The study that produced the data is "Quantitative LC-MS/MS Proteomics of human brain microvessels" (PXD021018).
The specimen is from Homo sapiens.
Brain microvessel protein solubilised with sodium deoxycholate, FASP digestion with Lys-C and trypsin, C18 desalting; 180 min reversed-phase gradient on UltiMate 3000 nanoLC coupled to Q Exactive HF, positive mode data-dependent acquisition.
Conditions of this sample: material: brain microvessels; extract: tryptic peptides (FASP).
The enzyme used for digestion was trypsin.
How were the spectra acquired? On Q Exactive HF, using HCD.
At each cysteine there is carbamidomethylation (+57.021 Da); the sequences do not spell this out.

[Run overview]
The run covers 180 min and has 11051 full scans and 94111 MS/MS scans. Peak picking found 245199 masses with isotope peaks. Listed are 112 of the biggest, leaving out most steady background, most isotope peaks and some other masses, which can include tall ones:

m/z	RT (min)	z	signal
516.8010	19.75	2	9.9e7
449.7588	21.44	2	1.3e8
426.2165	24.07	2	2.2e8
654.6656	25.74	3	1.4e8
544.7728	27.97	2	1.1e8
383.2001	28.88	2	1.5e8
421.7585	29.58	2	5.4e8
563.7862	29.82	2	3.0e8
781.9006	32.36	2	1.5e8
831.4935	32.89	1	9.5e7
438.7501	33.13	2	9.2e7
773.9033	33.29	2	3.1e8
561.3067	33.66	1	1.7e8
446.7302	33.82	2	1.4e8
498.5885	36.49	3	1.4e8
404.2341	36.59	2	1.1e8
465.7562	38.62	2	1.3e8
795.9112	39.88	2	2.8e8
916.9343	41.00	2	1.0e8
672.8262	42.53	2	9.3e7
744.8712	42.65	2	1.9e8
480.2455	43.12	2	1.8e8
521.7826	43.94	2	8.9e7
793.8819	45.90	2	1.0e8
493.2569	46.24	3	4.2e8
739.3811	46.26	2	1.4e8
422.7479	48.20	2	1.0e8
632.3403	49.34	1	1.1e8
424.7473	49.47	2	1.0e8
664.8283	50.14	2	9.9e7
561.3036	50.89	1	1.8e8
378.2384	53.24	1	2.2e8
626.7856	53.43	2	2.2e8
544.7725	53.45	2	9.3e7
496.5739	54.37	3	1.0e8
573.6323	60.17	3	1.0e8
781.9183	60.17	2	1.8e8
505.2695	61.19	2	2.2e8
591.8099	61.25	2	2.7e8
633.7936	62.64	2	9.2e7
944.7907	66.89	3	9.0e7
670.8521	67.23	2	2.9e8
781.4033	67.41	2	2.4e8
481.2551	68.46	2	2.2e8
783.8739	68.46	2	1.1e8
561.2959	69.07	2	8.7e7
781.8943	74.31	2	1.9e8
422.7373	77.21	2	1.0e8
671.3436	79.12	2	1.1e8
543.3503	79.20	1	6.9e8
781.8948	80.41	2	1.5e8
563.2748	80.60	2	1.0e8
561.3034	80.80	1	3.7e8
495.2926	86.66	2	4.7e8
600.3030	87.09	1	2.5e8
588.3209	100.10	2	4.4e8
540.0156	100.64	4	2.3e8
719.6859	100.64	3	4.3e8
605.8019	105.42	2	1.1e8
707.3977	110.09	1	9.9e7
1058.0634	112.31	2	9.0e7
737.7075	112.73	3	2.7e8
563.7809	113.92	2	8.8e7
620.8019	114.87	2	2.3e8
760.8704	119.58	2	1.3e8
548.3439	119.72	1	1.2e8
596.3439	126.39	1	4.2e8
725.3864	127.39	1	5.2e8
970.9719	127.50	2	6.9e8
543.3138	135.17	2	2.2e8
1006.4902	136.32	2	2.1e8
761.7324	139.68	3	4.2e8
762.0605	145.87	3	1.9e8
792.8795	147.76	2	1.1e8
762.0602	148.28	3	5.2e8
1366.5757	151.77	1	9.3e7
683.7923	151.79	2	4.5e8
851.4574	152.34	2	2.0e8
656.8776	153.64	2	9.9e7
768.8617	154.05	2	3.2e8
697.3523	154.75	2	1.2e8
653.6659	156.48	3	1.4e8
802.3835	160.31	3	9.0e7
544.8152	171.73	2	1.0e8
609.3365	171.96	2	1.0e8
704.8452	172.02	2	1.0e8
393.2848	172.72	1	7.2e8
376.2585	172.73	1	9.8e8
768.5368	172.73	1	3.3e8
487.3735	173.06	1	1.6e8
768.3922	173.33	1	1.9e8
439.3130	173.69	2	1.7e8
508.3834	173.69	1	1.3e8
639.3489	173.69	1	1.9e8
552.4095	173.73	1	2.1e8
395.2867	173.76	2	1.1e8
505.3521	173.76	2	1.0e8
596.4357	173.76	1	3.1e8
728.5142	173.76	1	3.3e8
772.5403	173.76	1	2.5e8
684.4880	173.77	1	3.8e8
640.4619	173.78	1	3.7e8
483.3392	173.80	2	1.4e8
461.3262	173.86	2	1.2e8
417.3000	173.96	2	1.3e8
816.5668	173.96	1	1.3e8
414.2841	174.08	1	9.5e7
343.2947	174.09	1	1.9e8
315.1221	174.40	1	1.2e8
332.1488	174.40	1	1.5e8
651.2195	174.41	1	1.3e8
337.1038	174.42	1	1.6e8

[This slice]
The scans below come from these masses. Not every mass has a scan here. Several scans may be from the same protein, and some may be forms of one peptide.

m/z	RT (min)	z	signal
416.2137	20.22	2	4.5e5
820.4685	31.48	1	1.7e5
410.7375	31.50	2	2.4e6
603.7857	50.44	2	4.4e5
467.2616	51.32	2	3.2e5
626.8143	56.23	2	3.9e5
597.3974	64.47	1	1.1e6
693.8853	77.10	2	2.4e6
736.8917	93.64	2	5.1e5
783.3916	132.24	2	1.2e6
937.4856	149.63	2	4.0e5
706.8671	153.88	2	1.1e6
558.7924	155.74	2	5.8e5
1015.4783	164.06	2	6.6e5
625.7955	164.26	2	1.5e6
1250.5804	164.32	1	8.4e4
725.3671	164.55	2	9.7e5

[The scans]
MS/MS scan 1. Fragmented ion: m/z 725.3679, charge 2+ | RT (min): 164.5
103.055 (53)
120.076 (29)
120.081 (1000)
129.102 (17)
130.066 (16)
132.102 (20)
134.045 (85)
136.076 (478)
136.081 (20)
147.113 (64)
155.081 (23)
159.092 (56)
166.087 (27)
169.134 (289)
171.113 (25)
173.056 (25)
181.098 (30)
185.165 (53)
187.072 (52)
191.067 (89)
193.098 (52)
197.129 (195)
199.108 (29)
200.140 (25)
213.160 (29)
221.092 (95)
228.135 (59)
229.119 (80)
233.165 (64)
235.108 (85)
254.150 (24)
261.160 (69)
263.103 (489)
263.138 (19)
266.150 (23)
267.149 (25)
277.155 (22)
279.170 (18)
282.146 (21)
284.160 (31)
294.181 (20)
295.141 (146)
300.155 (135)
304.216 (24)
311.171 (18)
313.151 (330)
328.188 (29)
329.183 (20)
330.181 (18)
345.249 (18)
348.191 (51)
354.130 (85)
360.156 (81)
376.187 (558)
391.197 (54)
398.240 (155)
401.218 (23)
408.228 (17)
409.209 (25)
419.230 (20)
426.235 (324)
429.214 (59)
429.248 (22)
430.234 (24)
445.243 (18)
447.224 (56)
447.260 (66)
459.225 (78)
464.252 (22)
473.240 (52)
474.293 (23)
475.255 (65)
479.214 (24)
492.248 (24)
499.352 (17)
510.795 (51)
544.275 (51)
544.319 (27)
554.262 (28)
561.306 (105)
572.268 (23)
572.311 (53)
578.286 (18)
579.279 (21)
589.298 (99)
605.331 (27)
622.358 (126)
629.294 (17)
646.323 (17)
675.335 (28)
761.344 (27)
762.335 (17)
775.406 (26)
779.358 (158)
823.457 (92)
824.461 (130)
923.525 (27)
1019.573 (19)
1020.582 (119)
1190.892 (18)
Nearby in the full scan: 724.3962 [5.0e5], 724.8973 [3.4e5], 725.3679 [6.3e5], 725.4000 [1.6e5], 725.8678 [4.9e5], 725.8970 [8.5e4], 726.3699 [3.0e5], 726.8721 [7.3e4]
Annotated peaks: y1 = 134.045 | y2 = 191.067 | y3 = 354.130 | y7 = 779.358 | b2 = 263.103 | b3 = 376.187 | b4 = 475.255 | b5 = 572.311 | y2-H2O = 173.056 | y7-H2O = 761.344 | y7-NH3 = 762.335 | a2 = 235.108 | a3 = 348.191 | a4 = 447.260 | internal VP-CO = 169.134 | internal PT-CO = 171.113 | internal PT-H2O = 181.098 | internal LV-CO = 185.165 | internal YG-CO = 193.098 | internal VP = 197.129 | internal PT = 199.108 | internal NL-CO = 200.140 | internal LV = 213.160 | internal YG = 221.092 | internal NL = 228.135 | internal DL = 229.119 | internal LY = 277.155 | internal PVP = 294.181 | internal PTN-H2O = 295.141 | internal TNL-H2O = 311.171 | internal PTN = 313.151 | internal DLV = 328.188 | internal TNL = 329.183 | internal NLY = 391.197 | internal PTNL = 426.235 | internal TNLY = 492.248 | internal PTNLY = 589.298 | internal PVPTNL = 622.358 | internal PTNLYG = 646.323 | Imm-F = 120.081 | Imm-Y = 136.076
Best match: FDLVPVPTNLYGD
Assignment confidence: secure, 99%
From: Gelsolin (GSN, P06396)

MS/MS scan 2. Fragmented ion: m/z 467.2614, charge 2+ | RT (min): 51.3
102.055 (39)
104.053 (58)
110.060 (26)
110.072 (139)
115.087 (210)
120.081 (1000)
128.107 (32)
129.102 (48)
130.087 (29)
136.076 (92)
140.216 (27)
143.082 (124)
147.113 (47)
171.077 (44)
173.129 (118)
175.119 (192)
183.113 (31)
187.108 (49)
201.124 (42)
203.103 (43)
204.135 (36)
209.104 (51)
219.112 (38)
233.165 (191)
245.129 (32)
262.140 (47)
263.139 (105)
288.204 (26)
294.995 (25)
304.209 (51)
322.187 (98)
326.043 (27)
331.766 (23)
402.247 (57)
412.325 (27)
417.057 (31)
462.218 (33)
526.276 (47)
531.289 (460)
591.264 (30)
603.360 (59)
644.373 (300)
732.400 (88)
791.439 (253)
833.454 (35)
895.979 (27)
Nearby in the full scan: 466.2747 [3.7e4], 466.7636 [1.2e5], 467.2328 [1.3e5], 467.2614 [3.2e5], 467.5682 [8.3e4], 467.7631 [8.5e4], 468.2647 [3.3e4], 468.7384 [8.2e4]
Annotated peaks: y1 = 175.119 | y2 = 288.204 | y3 = 402.247 | y4 = 531.289 | y5 = 644.373 | y6 = 791.439 | b2 = 143.082 | a2 = 115.087 | internal AF = 219.112 | Imm-E = 102.055 | Imm-F = 120.081
Best match: AAFIENLR
Assignment confidence: secure, 99%
From: Unconventional myosin-Ic (MYO1C, O00159)

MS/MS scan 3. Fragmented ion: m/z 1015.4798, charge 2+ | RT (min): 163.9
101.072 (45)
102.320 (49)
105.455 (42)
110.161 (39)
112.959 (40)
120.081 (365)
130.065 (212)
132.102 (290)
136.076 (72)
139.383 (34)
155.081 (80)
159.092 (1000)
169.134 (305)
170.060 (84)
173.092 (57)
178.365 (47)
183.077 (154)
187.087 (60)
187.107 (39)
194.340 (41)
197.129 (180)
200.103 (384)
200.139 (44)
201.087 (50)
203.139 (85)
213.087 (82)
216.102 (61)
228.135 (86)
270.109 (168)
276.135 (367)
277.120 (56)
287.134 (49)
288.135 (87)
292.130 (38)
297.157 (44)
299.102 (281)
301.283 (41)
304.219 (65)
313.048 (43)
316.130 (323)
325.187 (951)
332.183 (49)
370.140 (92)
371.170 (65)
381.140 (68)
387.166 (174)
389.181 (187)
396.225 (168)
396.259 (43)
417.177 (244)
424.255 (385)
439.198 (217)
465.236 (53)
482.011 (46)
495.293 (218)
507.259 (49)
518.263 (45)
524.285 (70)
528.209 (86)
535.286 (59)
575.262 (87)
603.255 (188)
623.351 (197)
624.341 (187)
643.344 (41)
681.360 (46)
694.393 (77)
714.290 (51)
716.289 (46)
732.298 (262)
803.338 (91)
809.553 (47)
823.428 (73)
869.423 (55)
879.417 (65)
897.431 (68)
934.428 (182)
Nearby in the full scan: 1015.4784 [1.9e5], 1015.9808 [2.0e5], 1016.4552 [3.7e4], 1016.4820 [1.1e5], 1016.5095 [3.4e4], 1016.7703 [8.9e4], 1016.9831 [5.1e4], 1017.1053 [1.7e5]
Annotated peaks: y1 = 132.102 | y2 = 203.139 | y3 = 332.183 | y4 = 518.263 | y8 = 934.428 | b2 = 200.103 | b3 = 297.157 | b4 = 396.225 | b5 = 524.285 | b6 = 623.351 | b7 = 694.393 | b8 = 823.428 | b2-NH3 = 183.077 | b5-NH3 = 507.259 | internal PDG = 270.109 | internal QPV = 325.187 | internal WEA = 387.166 | internal PDGF = 417.177 | internal PVQV = 424.255 | internal PVQVA = 495.293 | internal PDGFW = 603.255 | internal PDGFWE = 732.298 | Imm-Q = 101.072 | Imm-F = 120.081 | Imm-W = 159.092
Best match: AQPVQVAEGSEPDGFWEAL
Assignment confidence: secure, 99%
From: Gelsolin (GSN, P06396)

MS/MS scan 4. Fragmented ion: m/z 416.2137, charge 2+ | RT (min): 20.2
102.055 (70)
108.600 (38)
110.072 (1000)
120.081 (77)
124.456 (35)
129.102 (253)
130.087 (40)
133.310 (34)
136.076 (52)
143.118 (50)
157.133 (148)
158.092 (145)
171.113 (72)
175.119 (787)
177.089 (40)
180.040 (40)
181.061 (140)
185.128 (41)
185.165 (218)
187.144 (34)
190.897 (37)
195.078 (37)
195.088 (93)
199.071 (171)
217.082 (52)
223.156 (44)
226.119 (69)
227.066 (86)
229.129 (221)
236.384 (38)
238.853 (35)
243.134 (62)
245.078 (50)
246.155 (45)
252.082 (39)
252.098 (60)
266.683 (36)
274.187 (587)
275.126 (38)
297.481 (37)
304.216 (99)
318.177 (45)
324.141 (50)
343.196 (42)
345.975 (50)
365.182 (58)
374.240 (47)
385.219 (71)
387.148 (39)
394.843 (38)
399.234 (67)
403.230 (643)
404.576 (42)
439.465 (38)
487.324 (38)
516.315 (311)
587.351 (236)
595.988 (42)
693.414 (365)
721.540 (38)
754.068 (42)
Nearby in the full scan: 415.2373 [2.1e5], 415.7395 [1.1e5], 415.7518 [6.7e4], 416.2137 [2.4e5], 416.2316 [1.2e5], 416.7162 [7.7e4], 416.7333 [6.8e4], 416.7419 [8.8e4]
Annotated peaks: y1 = 175.119 | y2 = 274.187 | y3 = 403.230 | y4 = 516.315 | y5 = 587.351 | b2 = 245.078 | y1-NH3 = 158.092 | y3-H2O = 385.219 | b2-H2O = 227.066 | a1 = 102.055 | a2 = 217.082 | internal AL-CO = 157.133 | internal AL = 185.128 | internal LE = 243.134
Best match: EDALEVR
Assignment confidence: secure, 99%
From: Unconventional myosin-Ic (MYO1C, O00159)

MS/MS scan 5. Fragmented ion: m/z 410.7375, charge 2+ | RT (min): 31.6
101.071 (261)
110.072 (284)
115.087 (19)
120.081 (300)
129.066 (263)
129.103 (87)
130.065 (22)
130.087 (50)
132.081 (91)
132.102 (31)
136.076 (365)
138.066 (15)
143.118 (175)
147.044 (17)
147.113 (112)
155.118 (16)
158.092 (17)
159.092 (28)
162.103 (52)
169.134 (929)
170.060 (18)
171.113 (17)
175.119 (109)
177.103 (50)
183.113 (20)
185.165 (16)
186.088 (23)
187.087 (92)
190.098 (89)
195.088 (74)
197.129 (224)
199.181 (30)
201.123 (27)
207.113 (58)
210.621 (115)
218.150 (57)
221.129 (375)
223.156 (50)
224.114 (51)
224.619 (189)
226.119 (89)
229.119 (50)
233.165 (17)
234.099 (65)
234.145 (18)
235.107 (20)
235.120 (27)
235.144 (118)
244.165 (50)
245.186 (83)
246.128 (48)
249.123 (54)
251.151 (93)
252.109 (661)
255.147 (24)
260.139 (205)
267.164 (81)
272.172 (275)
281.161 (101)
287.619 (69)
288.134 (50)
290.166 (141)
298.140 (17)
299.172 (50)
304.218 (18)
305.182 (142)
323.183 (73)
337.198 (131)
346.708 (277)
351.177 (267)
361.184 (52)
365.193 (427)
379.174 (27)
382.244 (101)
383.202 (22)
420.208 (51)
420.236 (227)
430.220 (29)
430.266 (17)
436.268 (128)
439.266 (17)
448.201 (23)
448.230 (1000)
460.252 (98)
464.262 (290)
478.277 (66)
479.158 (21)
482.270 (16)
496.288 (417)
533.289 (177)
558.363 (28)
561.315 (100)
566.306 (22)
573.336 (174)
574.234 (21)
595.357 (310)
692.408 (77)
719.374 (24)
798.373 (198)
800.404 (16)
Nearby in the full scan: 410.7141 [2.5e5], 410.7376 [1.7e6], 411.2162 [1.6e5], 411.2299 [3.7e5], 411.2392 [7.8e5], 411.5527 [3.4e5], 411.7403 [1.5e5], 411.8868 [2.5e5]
Annotated peaks: y1 = 132.102 | y2 = 245.186 | y3 = 382.244 | y4 = 439.266 | y5 = 496.288 | y6 = 595.357 | y7 = 692.408 | y7++ = 346.708 | b2 = 129.066 | b3 = 226.119 | a2 = 101.071 | Imm-H = 110.072
Best match: GAPVGGHIL
Assignment confidence: secure, 99%
From: Unconventional myosin-Ic (MYO1C, O00159)

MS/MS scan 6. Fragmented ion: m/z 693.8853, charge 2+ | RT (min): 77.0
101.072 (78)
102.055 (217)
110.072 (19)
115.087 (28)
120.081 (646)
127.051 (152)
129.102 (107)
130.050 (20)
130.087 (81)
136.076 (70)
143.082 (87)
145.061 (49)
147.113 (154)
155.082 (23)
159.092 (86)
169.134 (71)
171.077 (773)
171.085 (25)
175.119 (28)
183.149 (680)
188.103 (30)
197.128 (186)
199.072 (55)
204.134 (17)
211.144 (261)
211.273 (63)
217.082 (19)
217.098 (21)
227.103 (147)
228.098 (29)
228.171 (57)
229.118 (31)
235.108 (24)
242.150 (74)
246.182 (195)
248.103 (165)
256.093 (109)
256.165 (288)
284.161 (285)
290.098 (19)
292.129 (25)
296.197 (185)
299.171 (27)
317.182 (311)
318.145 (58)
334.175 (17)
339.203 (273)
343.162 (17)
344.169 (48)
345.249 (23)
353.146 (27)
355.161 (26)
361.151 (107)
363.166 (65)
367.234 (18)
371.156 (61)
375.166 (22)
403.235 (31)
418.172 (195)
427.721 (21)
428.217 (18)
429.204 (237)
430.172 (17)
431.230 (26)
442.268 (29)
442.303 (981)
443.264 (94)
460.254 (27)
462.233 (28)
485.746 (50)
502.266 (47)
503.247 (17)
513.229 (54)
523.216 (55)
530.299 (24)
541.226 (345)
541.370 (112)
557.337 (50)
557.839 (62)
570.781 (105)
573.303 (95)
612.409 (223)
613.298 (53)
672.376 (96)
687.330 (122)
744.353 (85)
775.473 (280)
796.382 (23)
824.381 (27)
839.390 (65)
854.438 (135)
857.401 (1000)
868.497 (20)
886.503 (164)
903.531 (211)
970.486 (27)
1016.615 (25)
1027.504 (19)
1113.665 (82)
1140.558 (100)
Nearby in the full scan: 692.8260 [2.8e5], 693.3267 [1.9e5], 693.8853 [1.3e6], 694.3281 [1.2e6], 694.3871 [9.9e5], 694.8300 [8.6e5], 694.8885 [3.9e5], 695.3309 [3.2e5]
Annotated peaks: y1 = 147.113 | y2 = 246.182 | y3 = 345.249 | y4 = 442.303 | y5 = 541.370 | y6 = 612.409 | y7 = 775.473 | y8 = 903.531 | y9 = 1016.615 | y10 = 1113.665 | y10++ = 557.337 | b2 = 145.061 | b4 = 371.156 | y1-H2O = 129.102 | y1-NH3 = 130.087 | y2-H2O = 228.171 | y8-NH3 = 886.503 | b2-H2O = 127.051 | b3-H2O = 256.093 | b4-H2O = 353.146 | a4 = 343.162 | internal VPV = 296.197 | internal YAV = 334.175 | internal PIQ = 339.203 | internal QYA = 363.166 | internal AVPV = 367.234 | internal YAVP = 431.230 | internal QYAV = 462.233 | internal PIQY = 502.266 | internal PIQYA = 573.303 | internal PIQYAV = 672.376 | Imm-Q = 101.072 | Imm-E = 102.055 | Imm-Y = 136.076 | y10++ iso1 = 557.839
Best match: GSEPIQYAVPVVK
Assignment confidence: secure, 99%
From: Unconventional myosin-Ic (MYO1C, O00159)

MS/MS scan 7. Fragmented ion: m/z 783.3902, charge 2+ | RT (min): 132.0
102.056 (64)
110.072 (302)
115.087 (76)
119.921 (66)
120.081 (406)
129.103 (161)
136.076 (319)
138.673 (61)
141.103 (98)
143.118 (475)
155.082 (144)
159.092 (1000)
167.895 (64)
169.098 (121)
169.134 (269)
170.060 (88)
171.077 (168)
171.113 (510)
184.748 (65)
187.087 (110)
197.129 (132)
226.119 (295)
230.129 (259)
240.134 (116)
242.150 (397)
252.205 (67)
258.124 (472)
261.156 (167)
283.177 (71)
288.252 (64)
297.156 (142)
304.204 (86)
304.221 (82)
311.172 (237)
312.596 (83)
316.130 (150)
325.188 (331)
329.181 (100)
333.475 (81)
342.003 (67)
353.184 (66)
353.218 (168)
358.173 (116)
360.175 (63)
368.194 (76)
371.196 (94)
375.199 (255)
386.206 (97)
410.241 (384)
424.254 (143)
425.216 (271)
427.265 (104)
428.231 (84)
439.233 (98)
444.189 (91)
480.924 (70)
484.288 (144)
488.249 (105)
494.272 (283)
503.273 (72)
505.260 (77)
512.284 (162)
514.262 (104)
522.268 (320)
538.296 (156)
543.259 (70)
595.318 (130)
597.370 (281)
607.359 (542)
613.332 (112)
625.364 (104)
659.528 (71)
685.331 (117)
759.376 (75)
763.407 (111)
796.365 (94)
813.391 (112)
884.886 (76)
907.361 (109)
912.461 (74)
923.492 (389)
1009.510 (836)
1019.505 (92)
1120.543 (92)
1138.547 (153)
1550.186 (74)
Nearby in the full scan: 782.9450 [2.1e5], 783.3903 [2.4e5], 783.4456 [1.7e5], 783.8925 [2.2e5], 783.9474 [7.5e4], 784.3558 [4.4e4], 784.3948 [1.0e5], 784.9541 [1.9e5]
Annotated peaks: y2 = 261.156 | y3 = 375.199 | y4 = 522.268 | y5 = 685.331 | y6 = 813.391 | y7 = 912.461 | y8 = 1009.510 | y8++ = 505.260 | y9 = 1138.547 | b2 = 171.113 | b3 = 242.150 | b4 = 428.231 | y1-H2O = 129.103 | y3-NH3 = 358.173 | y6-NH3 = 796.365 | y9-H2O = 1120.543 | a2 = 143.118 | internal PVQ = 325.188 | internal PVQY = 488.249 | Imm-E = 102.056 | Imm-F = 120.081 | Imm-Y = 136.076 | Imm-W = 159.092
Best match: GIAWEPVQYFNNK
Assignment confidence: secure, 99%
From: Unconventional myosin-Ic (MYO1C, O00159)

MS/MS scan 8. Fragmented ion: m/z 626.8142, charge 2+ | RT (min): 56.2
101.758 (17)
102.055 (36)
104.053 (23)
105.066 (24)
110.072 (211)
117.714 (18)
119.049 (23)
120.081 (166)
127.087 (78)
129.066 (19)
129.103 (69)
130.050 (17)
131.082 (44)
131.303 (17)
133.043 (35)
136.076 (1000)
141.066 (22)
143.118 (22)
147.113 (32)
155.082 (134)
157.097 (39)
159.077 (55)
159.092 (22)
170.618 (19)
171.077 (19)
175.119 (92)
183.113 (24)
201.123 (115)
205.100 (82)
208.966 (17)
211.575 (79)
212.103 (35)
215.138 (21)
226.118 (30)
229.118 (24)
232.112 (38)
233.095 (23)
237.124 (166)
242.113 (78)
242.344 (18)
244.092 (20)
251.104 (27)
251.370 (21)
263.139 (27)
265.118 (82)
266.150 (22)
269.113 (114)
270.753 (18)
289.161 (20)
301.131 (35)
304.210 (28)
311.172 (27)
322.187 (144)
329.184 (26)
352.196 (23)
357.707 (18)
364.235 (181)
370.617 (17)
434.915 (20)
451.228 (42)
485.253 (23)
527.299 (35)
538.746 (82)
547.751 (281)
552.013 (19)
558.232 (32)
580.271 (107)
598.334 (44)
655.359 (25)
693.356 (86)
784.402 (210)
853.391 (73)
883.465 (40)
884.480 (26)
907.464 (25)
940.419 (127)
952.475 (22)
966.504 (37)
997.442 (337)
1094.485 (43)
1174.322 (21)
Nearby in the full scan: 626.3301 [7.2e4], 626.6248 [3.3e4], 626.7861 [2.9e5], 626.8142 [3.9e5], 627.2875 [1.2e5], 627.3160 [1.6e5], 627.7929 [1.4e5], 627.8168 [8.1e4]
Annotated peaks: y2 = 269.113 | b3 = 364.235 | b4 = 527.299 | b5 = 598.334 | b6 = 655.359 | b7 = 784.402 | b8 = 883.465 | y2-H2O = 251.104 | b9-H2O = 966.504 | internal LHYA = 485.253 | Imm-E = 102.055 | Imm-H = 110.072 | Imm-Y = 136.076
Best match: LLHYAGEVTYS
Assignment confidence: secure, 99%
From: Unconventional myosin-Ic (MYO1C, O00159)

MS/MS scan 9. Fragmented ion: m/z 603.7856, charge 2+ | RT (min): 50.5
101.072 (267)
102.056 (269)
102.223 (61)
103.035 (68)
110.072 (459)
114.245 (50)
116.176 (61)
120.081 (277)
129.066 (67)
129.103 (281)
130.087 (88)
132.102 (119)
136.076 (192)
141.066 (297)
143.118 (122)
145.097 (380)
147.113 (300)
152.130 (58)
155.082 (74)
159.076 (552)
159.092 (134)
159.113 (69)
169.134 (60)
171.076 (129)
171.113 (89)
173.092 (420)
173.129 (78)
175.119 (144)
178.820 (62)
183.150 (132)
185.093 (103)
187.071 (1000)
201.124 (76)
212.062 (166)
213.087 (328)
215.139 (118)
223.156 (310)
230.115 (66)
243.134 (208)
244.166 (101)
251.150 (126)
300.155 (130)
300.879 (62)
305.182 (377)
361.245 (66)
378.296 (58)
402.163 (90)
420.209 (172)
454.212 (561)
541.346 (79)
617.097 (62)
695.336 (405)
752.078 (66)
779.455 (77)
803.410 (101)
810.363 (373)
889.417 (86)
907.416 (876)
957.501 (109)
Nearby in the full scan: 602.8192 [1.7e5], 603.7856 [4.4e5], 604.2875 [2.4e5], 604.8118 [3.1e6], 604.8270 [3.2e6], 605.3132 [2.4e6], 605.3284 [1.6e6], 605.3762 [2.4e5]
Annotated peaks: y1 = 147.113 | y3 = 305.182 | y4 = 420.209 | y6 = 695.336 | y7 = 810.363 | y8 = 907.416 | y8++ = 454.212 | b2 = 187.071 | b3 = 300.155 | y1-H2O = 129.103 | y1-NH3 = 130.087 | a2 = 159.076 | internal PD-CO = 185.093 | internal PD = 213.087 | internal EL-CO = 215.139 | internal EL = 243.134 | internal QDGT = 402.163 | Imm-Q = 101.072 | Imm-E = 102.056 | Imm-F = 120.081
Best match: GELPDFQDGTK
Assignment confidence: secure, 99%
From: AH receptor-interacting protein (AIP, O00170)

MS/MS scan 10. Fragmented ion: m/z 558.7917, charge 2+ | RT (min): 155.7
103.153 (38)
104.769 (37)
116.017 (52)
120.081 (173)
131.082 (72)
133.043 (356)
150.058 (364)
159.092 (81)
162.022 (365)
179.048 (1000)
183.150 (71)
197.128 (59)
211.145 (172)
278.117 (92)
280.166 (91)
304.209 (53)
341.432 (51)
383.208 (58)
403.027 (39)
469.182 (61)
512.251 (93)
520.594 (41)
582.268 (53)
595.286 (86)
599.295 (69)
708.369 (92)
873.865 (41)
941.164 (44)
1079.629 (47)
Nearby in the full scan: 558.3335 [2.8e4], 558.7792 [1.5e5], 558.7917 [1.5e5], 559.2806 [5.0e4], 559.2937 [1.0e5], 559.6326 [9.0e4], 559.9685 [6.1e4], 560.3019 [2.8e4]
Annotated peaks: y1 = 179.048 | y2 = 278.117 | b2 = 211.145 | b6-H2O = 708.369 | a2 = 183.150 | internal PVW = 383.208 | internal PVWE = 512.251 | Imm-C(cam) = 133.043 | Imm-W = 159.092
Best match: LPVWETIVC
Assignment confidence: favoured, 70%
From: AH receptor-interacting protein (AIP, O00170), if the peptide is right

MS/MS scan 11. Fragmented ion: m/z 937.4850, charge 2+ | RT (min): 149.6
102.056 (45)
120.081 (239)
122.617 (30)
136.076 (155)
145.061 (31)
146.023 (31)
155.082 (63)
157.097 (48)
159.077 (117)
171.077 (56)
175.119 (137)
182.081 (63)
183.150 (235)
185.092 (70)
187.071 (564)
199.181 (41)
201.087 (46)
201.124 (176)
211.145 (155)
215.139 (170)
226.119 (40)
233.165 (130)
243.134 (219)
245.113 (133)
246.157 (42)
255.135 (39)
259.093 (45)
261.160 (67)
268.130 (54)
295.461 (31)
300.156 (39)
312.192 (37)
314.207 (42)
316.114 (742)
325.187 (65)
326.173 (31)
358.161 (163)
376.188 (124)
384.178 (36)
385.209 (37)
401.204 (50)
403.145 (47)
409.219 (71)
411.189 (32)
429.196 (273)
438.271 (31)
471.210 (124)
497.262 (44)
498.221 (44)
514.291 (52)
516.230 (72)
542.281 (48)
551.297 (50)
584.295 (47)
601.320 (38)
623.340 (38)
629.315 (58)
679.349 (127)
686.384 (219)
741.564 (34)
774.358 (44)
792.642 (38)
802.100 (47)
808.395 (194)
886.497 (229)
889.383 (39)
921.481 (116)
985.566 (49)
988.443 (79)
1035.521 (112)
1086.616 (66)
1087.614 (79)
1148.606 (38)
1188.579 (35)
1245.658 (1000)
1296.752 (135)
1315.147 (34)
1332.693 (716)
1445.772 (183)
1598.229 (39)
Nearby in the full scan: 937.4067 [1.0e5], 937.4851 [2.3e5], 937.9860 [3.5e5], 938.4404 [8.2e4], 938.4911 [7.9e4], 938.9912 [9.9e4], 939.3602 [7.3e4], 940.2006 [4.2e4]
Annotated peaks: y1 = 175.119 | y2 = 246.157 | y3 = 409.219 | y5 = 551.297 | y6 = 679.349 | y7 = 808.395 | y8 = 921.481 | y9 = 1035.521 | y10 = 1148.606 | y11 = 1245.658 | y11++ = 623.340 | y12 = 1332.693 | y13 = 1445.772 | b2 = 187.071 | b3 = 316.114 | b4 = 429.196 | b5 = 542.281 | b6 = 629.315 | b4-H2O = 411.189 | a2 = 159.077 | a4 = 401.204 | a5 = 514.291 | a6 = 601.320 | internal SP-CO = 157.097 | internal PL-CO = 183.150 | internal SP = 185.092 | internal LS = 201.124 | internal PL = 211.145 | internal EL-CO = 215.139 | internal EL = 243.134 | internal EE = 259.093 | internal LLS = 314.207 | internal PLN = 325.187 | internal PLNL = 438.271 | Imm-E = 102.056 | Imm-Y = 136.076
Best match: GEELLSPLNLEQAAYAR
Assignment confidence: secure, 99%
From: Unconventional myosin-Ic (MYO1C, O00159)

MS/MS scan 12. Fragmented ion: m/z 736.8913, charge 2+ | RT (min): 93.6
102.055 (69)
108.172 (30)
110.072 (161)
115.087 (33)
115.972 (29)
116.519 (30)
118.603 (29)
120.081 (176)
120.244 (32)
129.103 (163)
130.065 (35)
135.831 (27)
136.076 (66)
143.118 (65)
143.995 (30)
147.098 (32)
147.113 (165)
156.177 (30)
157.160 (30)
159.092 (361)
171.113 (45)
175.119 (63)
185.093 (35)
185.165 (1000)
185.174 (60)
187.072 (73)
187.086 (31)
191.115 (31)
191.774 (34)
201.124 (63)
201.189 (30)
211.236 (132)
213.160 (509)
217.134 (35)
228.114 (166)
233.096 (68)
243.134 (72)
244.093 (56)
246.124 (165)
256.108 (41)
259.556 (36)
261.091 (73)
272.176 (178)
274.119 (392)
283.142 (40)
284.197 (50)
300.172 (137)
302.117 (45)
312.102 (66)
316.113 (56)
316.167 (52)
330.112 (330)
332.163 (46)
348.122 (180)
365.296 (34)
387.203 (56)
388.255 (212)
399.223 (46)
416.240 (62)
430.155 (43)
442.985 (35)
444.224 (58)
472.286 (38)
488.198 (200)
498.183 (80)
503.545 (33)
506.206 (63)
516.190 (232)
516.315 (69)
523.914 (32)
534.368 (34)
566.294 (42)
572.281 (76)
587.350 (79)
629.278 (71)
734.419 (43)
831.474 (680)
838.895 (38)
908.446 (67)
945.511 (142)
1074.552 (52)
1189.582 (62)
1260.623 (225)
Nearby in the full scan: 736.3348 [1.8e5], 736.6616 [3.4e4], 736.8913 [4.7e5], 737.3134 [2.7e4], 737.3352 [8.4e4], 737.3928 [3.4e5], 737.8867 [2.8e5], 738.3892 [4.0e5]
Annotated peaks: y1 = 147.113 | y4 = 388.255 | y5 = 516.315 | y6 = 587.350 | y7 = 734.419 | y8 = 831.474 | y8++ = 416.240 | y9 = 945.511 | y10 = 1074.552 | y11 = 1189.582 | y12 = 1260.623 | b2 = 213.160 | b3 = 284.197 | b4 = 399.223 | y1-H2O = 129.103 | a2 = 185.165 | internal VA-CO = 143.118 | internal VA = 171.113 | internal AD = 187.072 | internal EN = 244.093 | internal ADE = 316.113 | internal PFA = 316.167 | internal ADEN = 430.155 | internal PFAQ = 444.224 | internal PFAQGA = 572.281 | Imm-E = 102.055 | Imm-F = 120.081
Best match: LVADENPFAQGALK
Assignment confidence: secure, 99%
From: Gelsolin (GSN, P06396)

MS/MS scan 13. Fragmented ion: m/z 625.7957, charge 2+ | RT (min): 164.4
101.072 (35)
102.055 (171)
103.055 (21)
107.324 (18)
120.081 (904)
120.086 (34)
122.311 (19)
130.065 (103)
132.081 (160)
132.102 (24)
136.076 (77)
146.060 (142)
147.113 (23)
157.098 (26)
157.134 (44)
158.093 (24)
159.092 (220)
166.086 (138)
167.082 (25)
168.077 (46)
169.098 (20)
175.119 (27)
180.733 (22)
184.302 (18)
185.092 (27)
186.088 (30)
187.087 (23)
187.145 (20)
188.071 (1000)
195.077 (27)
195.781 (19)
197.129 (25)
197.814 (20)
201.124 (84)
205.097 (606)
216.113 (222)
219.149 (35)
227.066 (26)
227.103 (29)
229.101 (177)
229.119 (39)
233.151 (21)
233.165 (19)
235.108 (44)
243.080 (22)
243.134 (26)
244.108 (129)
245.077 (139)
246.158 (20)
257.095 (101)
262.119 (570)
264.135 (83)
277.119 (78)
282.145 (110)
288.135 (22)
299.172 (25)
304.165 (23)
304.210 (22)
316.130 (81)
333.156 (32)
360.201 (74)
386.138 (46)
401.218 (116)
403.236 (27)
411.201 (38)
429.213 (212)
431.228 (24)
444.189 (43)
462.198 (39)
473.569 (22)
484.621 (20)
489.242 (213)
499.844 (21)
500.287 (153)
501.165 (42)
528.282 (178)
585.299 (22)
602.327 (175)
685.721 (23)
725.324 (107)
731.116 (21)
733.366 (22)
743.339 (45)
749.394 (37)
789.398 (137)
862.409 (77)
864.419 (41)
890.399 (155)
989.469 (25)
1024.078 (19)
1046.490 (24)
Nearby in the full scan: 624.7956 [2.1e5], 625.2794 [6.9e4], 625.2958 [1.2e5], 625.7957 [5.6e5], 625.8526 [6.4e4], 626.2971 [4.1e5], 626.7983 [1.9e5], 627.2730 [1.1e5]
Annotated peaks: y1 = 205.097 | y2 = 262.119 | y7 = 789.398 | b2 = 186.088 | b3 = 333.156 | b4 = 462.198 | b7 = 743.339 | b8 = 890.399 | b9 = 989.469 | b10 = 1046.490 | y1-H2O = 187.087 | y2-H2O = 244.108 | b2-H2O = 168.077 | b3-NH3 = 316.130 | b4-H2O = 444.189 | b7-H2O = 725.324 | a1 = 101.072 | a2 = 158.093 | a8 = 862.409 | internal PPS-H2O = 264.135 | internal PPS = 282.145 | internal FVG = 304.165 | internal PPSF = 429.213 | internal PSFV = 431.228 | internal PPSFV = 528.282 | internal PPSFVG = 585.299 | Imm-E = 102.055 | Imm-F = 120.081 | Imm-W = 159.092
Best match: QGFEPPSFVGW
Assignment confidence: secure, 99%
From: Gelsolin (GSN, P06396)

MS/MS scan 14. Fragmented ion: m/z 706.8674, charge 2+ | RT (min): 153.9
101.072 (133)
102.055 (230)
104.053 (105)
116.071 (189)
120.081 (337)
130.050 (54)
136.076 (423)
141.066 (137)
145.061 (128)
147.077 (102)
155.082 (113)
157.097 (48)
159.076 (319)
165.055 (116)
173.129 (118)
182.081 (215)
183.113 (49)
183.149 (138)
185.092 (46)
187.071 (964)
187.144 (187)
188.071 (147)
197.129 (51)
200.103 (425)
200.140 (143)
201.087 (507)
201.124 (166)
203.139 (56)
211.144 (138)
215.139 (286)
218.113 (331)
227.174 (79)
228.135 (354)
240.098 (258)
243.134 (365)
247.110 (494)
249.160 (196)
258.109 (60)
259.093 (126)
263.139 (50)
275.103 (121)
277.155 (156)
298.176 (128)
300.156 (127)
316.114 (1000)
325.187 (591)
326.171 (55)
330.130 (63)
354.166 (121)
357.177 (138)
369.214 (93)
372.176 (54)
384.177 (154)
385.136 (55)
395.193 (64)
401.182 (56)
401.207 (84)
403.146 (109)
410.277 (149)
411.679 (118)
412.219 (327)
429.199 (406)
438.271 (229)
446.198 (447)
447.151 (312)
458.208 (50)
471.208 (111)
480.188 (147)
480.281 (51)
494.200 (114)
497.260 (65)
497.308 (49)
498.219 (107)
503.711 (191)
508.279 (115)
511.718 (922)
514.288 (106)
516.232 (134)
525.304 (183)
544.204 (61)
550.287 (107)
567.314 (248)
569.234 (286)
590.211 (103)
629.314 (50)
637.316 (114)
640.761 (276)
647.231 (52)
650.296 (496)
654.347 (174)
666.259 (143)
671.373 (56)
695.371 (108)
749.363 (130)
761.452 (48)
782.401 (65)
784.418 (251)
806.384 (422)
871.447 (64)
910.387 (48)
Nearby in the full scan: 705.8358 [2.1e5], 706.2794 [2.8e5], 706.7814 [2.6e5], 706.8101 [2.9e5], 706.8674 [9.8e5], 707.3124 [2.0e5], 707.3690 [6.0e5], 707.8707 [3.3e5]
Compared with scan 11, this peptide measures about 461.24 Da lighter. The peaks in common include that scan's b2, b3, b4 and b6. Shifted by that mass: that scan's y6 to 218.113 (y2 here), y11 to 784.418 (y7 here), y12 to 871.447 (y8 here).
Annotated peaks: y2 = 218.113 | y7 = 784.418 | y8 = 871.447 | b2 = 187.071 | b3 = 316.114 | b4 = 429.199 | b6 = 629.314 | y2-H2O = 200.103 | y2-NH3 = 201.087 | y3-NH3 = 330.130 | a2 = 159.076 | internal LSP = 298.176 | internal PLN = 325.187 | internal EEL-H2O = 354.166 | internal NLE = 357.177 | internal EEL = 372.176 | internal SPLN = 412.219 | internal PLNL = 438.271 | internal PLNLE = 567.314 | internal PLNLEQ = 695.371 | Imm-Q = 101.072 | Imm-E = 102.055
Best match: GEELLSPLNLEQA
Assignment confidence: secure, 99%
From: Unconventional myosin-Ic (MYO1C, O00159)

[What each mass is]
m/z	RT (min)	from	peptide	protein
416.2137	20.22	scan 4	EDALEVR	MYO1C
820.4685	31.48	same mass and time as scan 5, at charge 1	GAPVGGHIL	MYO1C
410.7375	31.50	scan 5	GAPVGGHIL	MYO1C
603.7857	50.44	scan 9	GELPDFQDGTK	AIP
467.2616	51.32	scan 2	AAFIENLR	MYO1C
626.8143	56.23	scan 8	LLHYAGEVTYS	MYO1C
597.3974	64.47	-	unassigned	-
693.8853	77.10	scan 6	GSEPIQYAVPVVK	MYO1C
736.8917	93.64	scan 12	LVADENPFAQGALK	GSN
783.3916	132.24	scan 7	GIAWEPVQYFNNK	MYO1C
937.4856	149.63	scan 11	GEELLSPLNLEQAAYAR	MYO1C
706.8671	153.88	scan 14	GEELLSPLNLEQA	MYO1C
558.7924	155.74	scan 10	LPVWETIVC (uncertain)	AIP, if the peptide is right
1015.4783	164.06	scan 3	AQPVQVAEGSEPDGFWEAL	GSN
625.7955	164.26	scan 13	QGFEPPSFVGW	GSN
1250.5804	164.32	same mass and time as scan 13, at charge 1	QGFEPPSFVGW	GSN
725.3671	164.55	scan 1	FDLVPVPTNLYGD	GSN

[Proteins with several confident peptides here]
- Scans 1, 3, 12 and 13: 4 peptides of Gelsolin (GSN, P06396). These scans cover residues 76-88, 314-327, 627-645 and 749-759 of its 782 residues.
- Scans 2, 4, 5, 6, 7, 8, 11 and 14: 8 peptides of Unconventional myosin-Ic (MYO1C, O00159). These scans cover residues 61-68, 210-218, 362-378, 465-477, 544-554, 727-733 and 915-927 of its 1063 residues.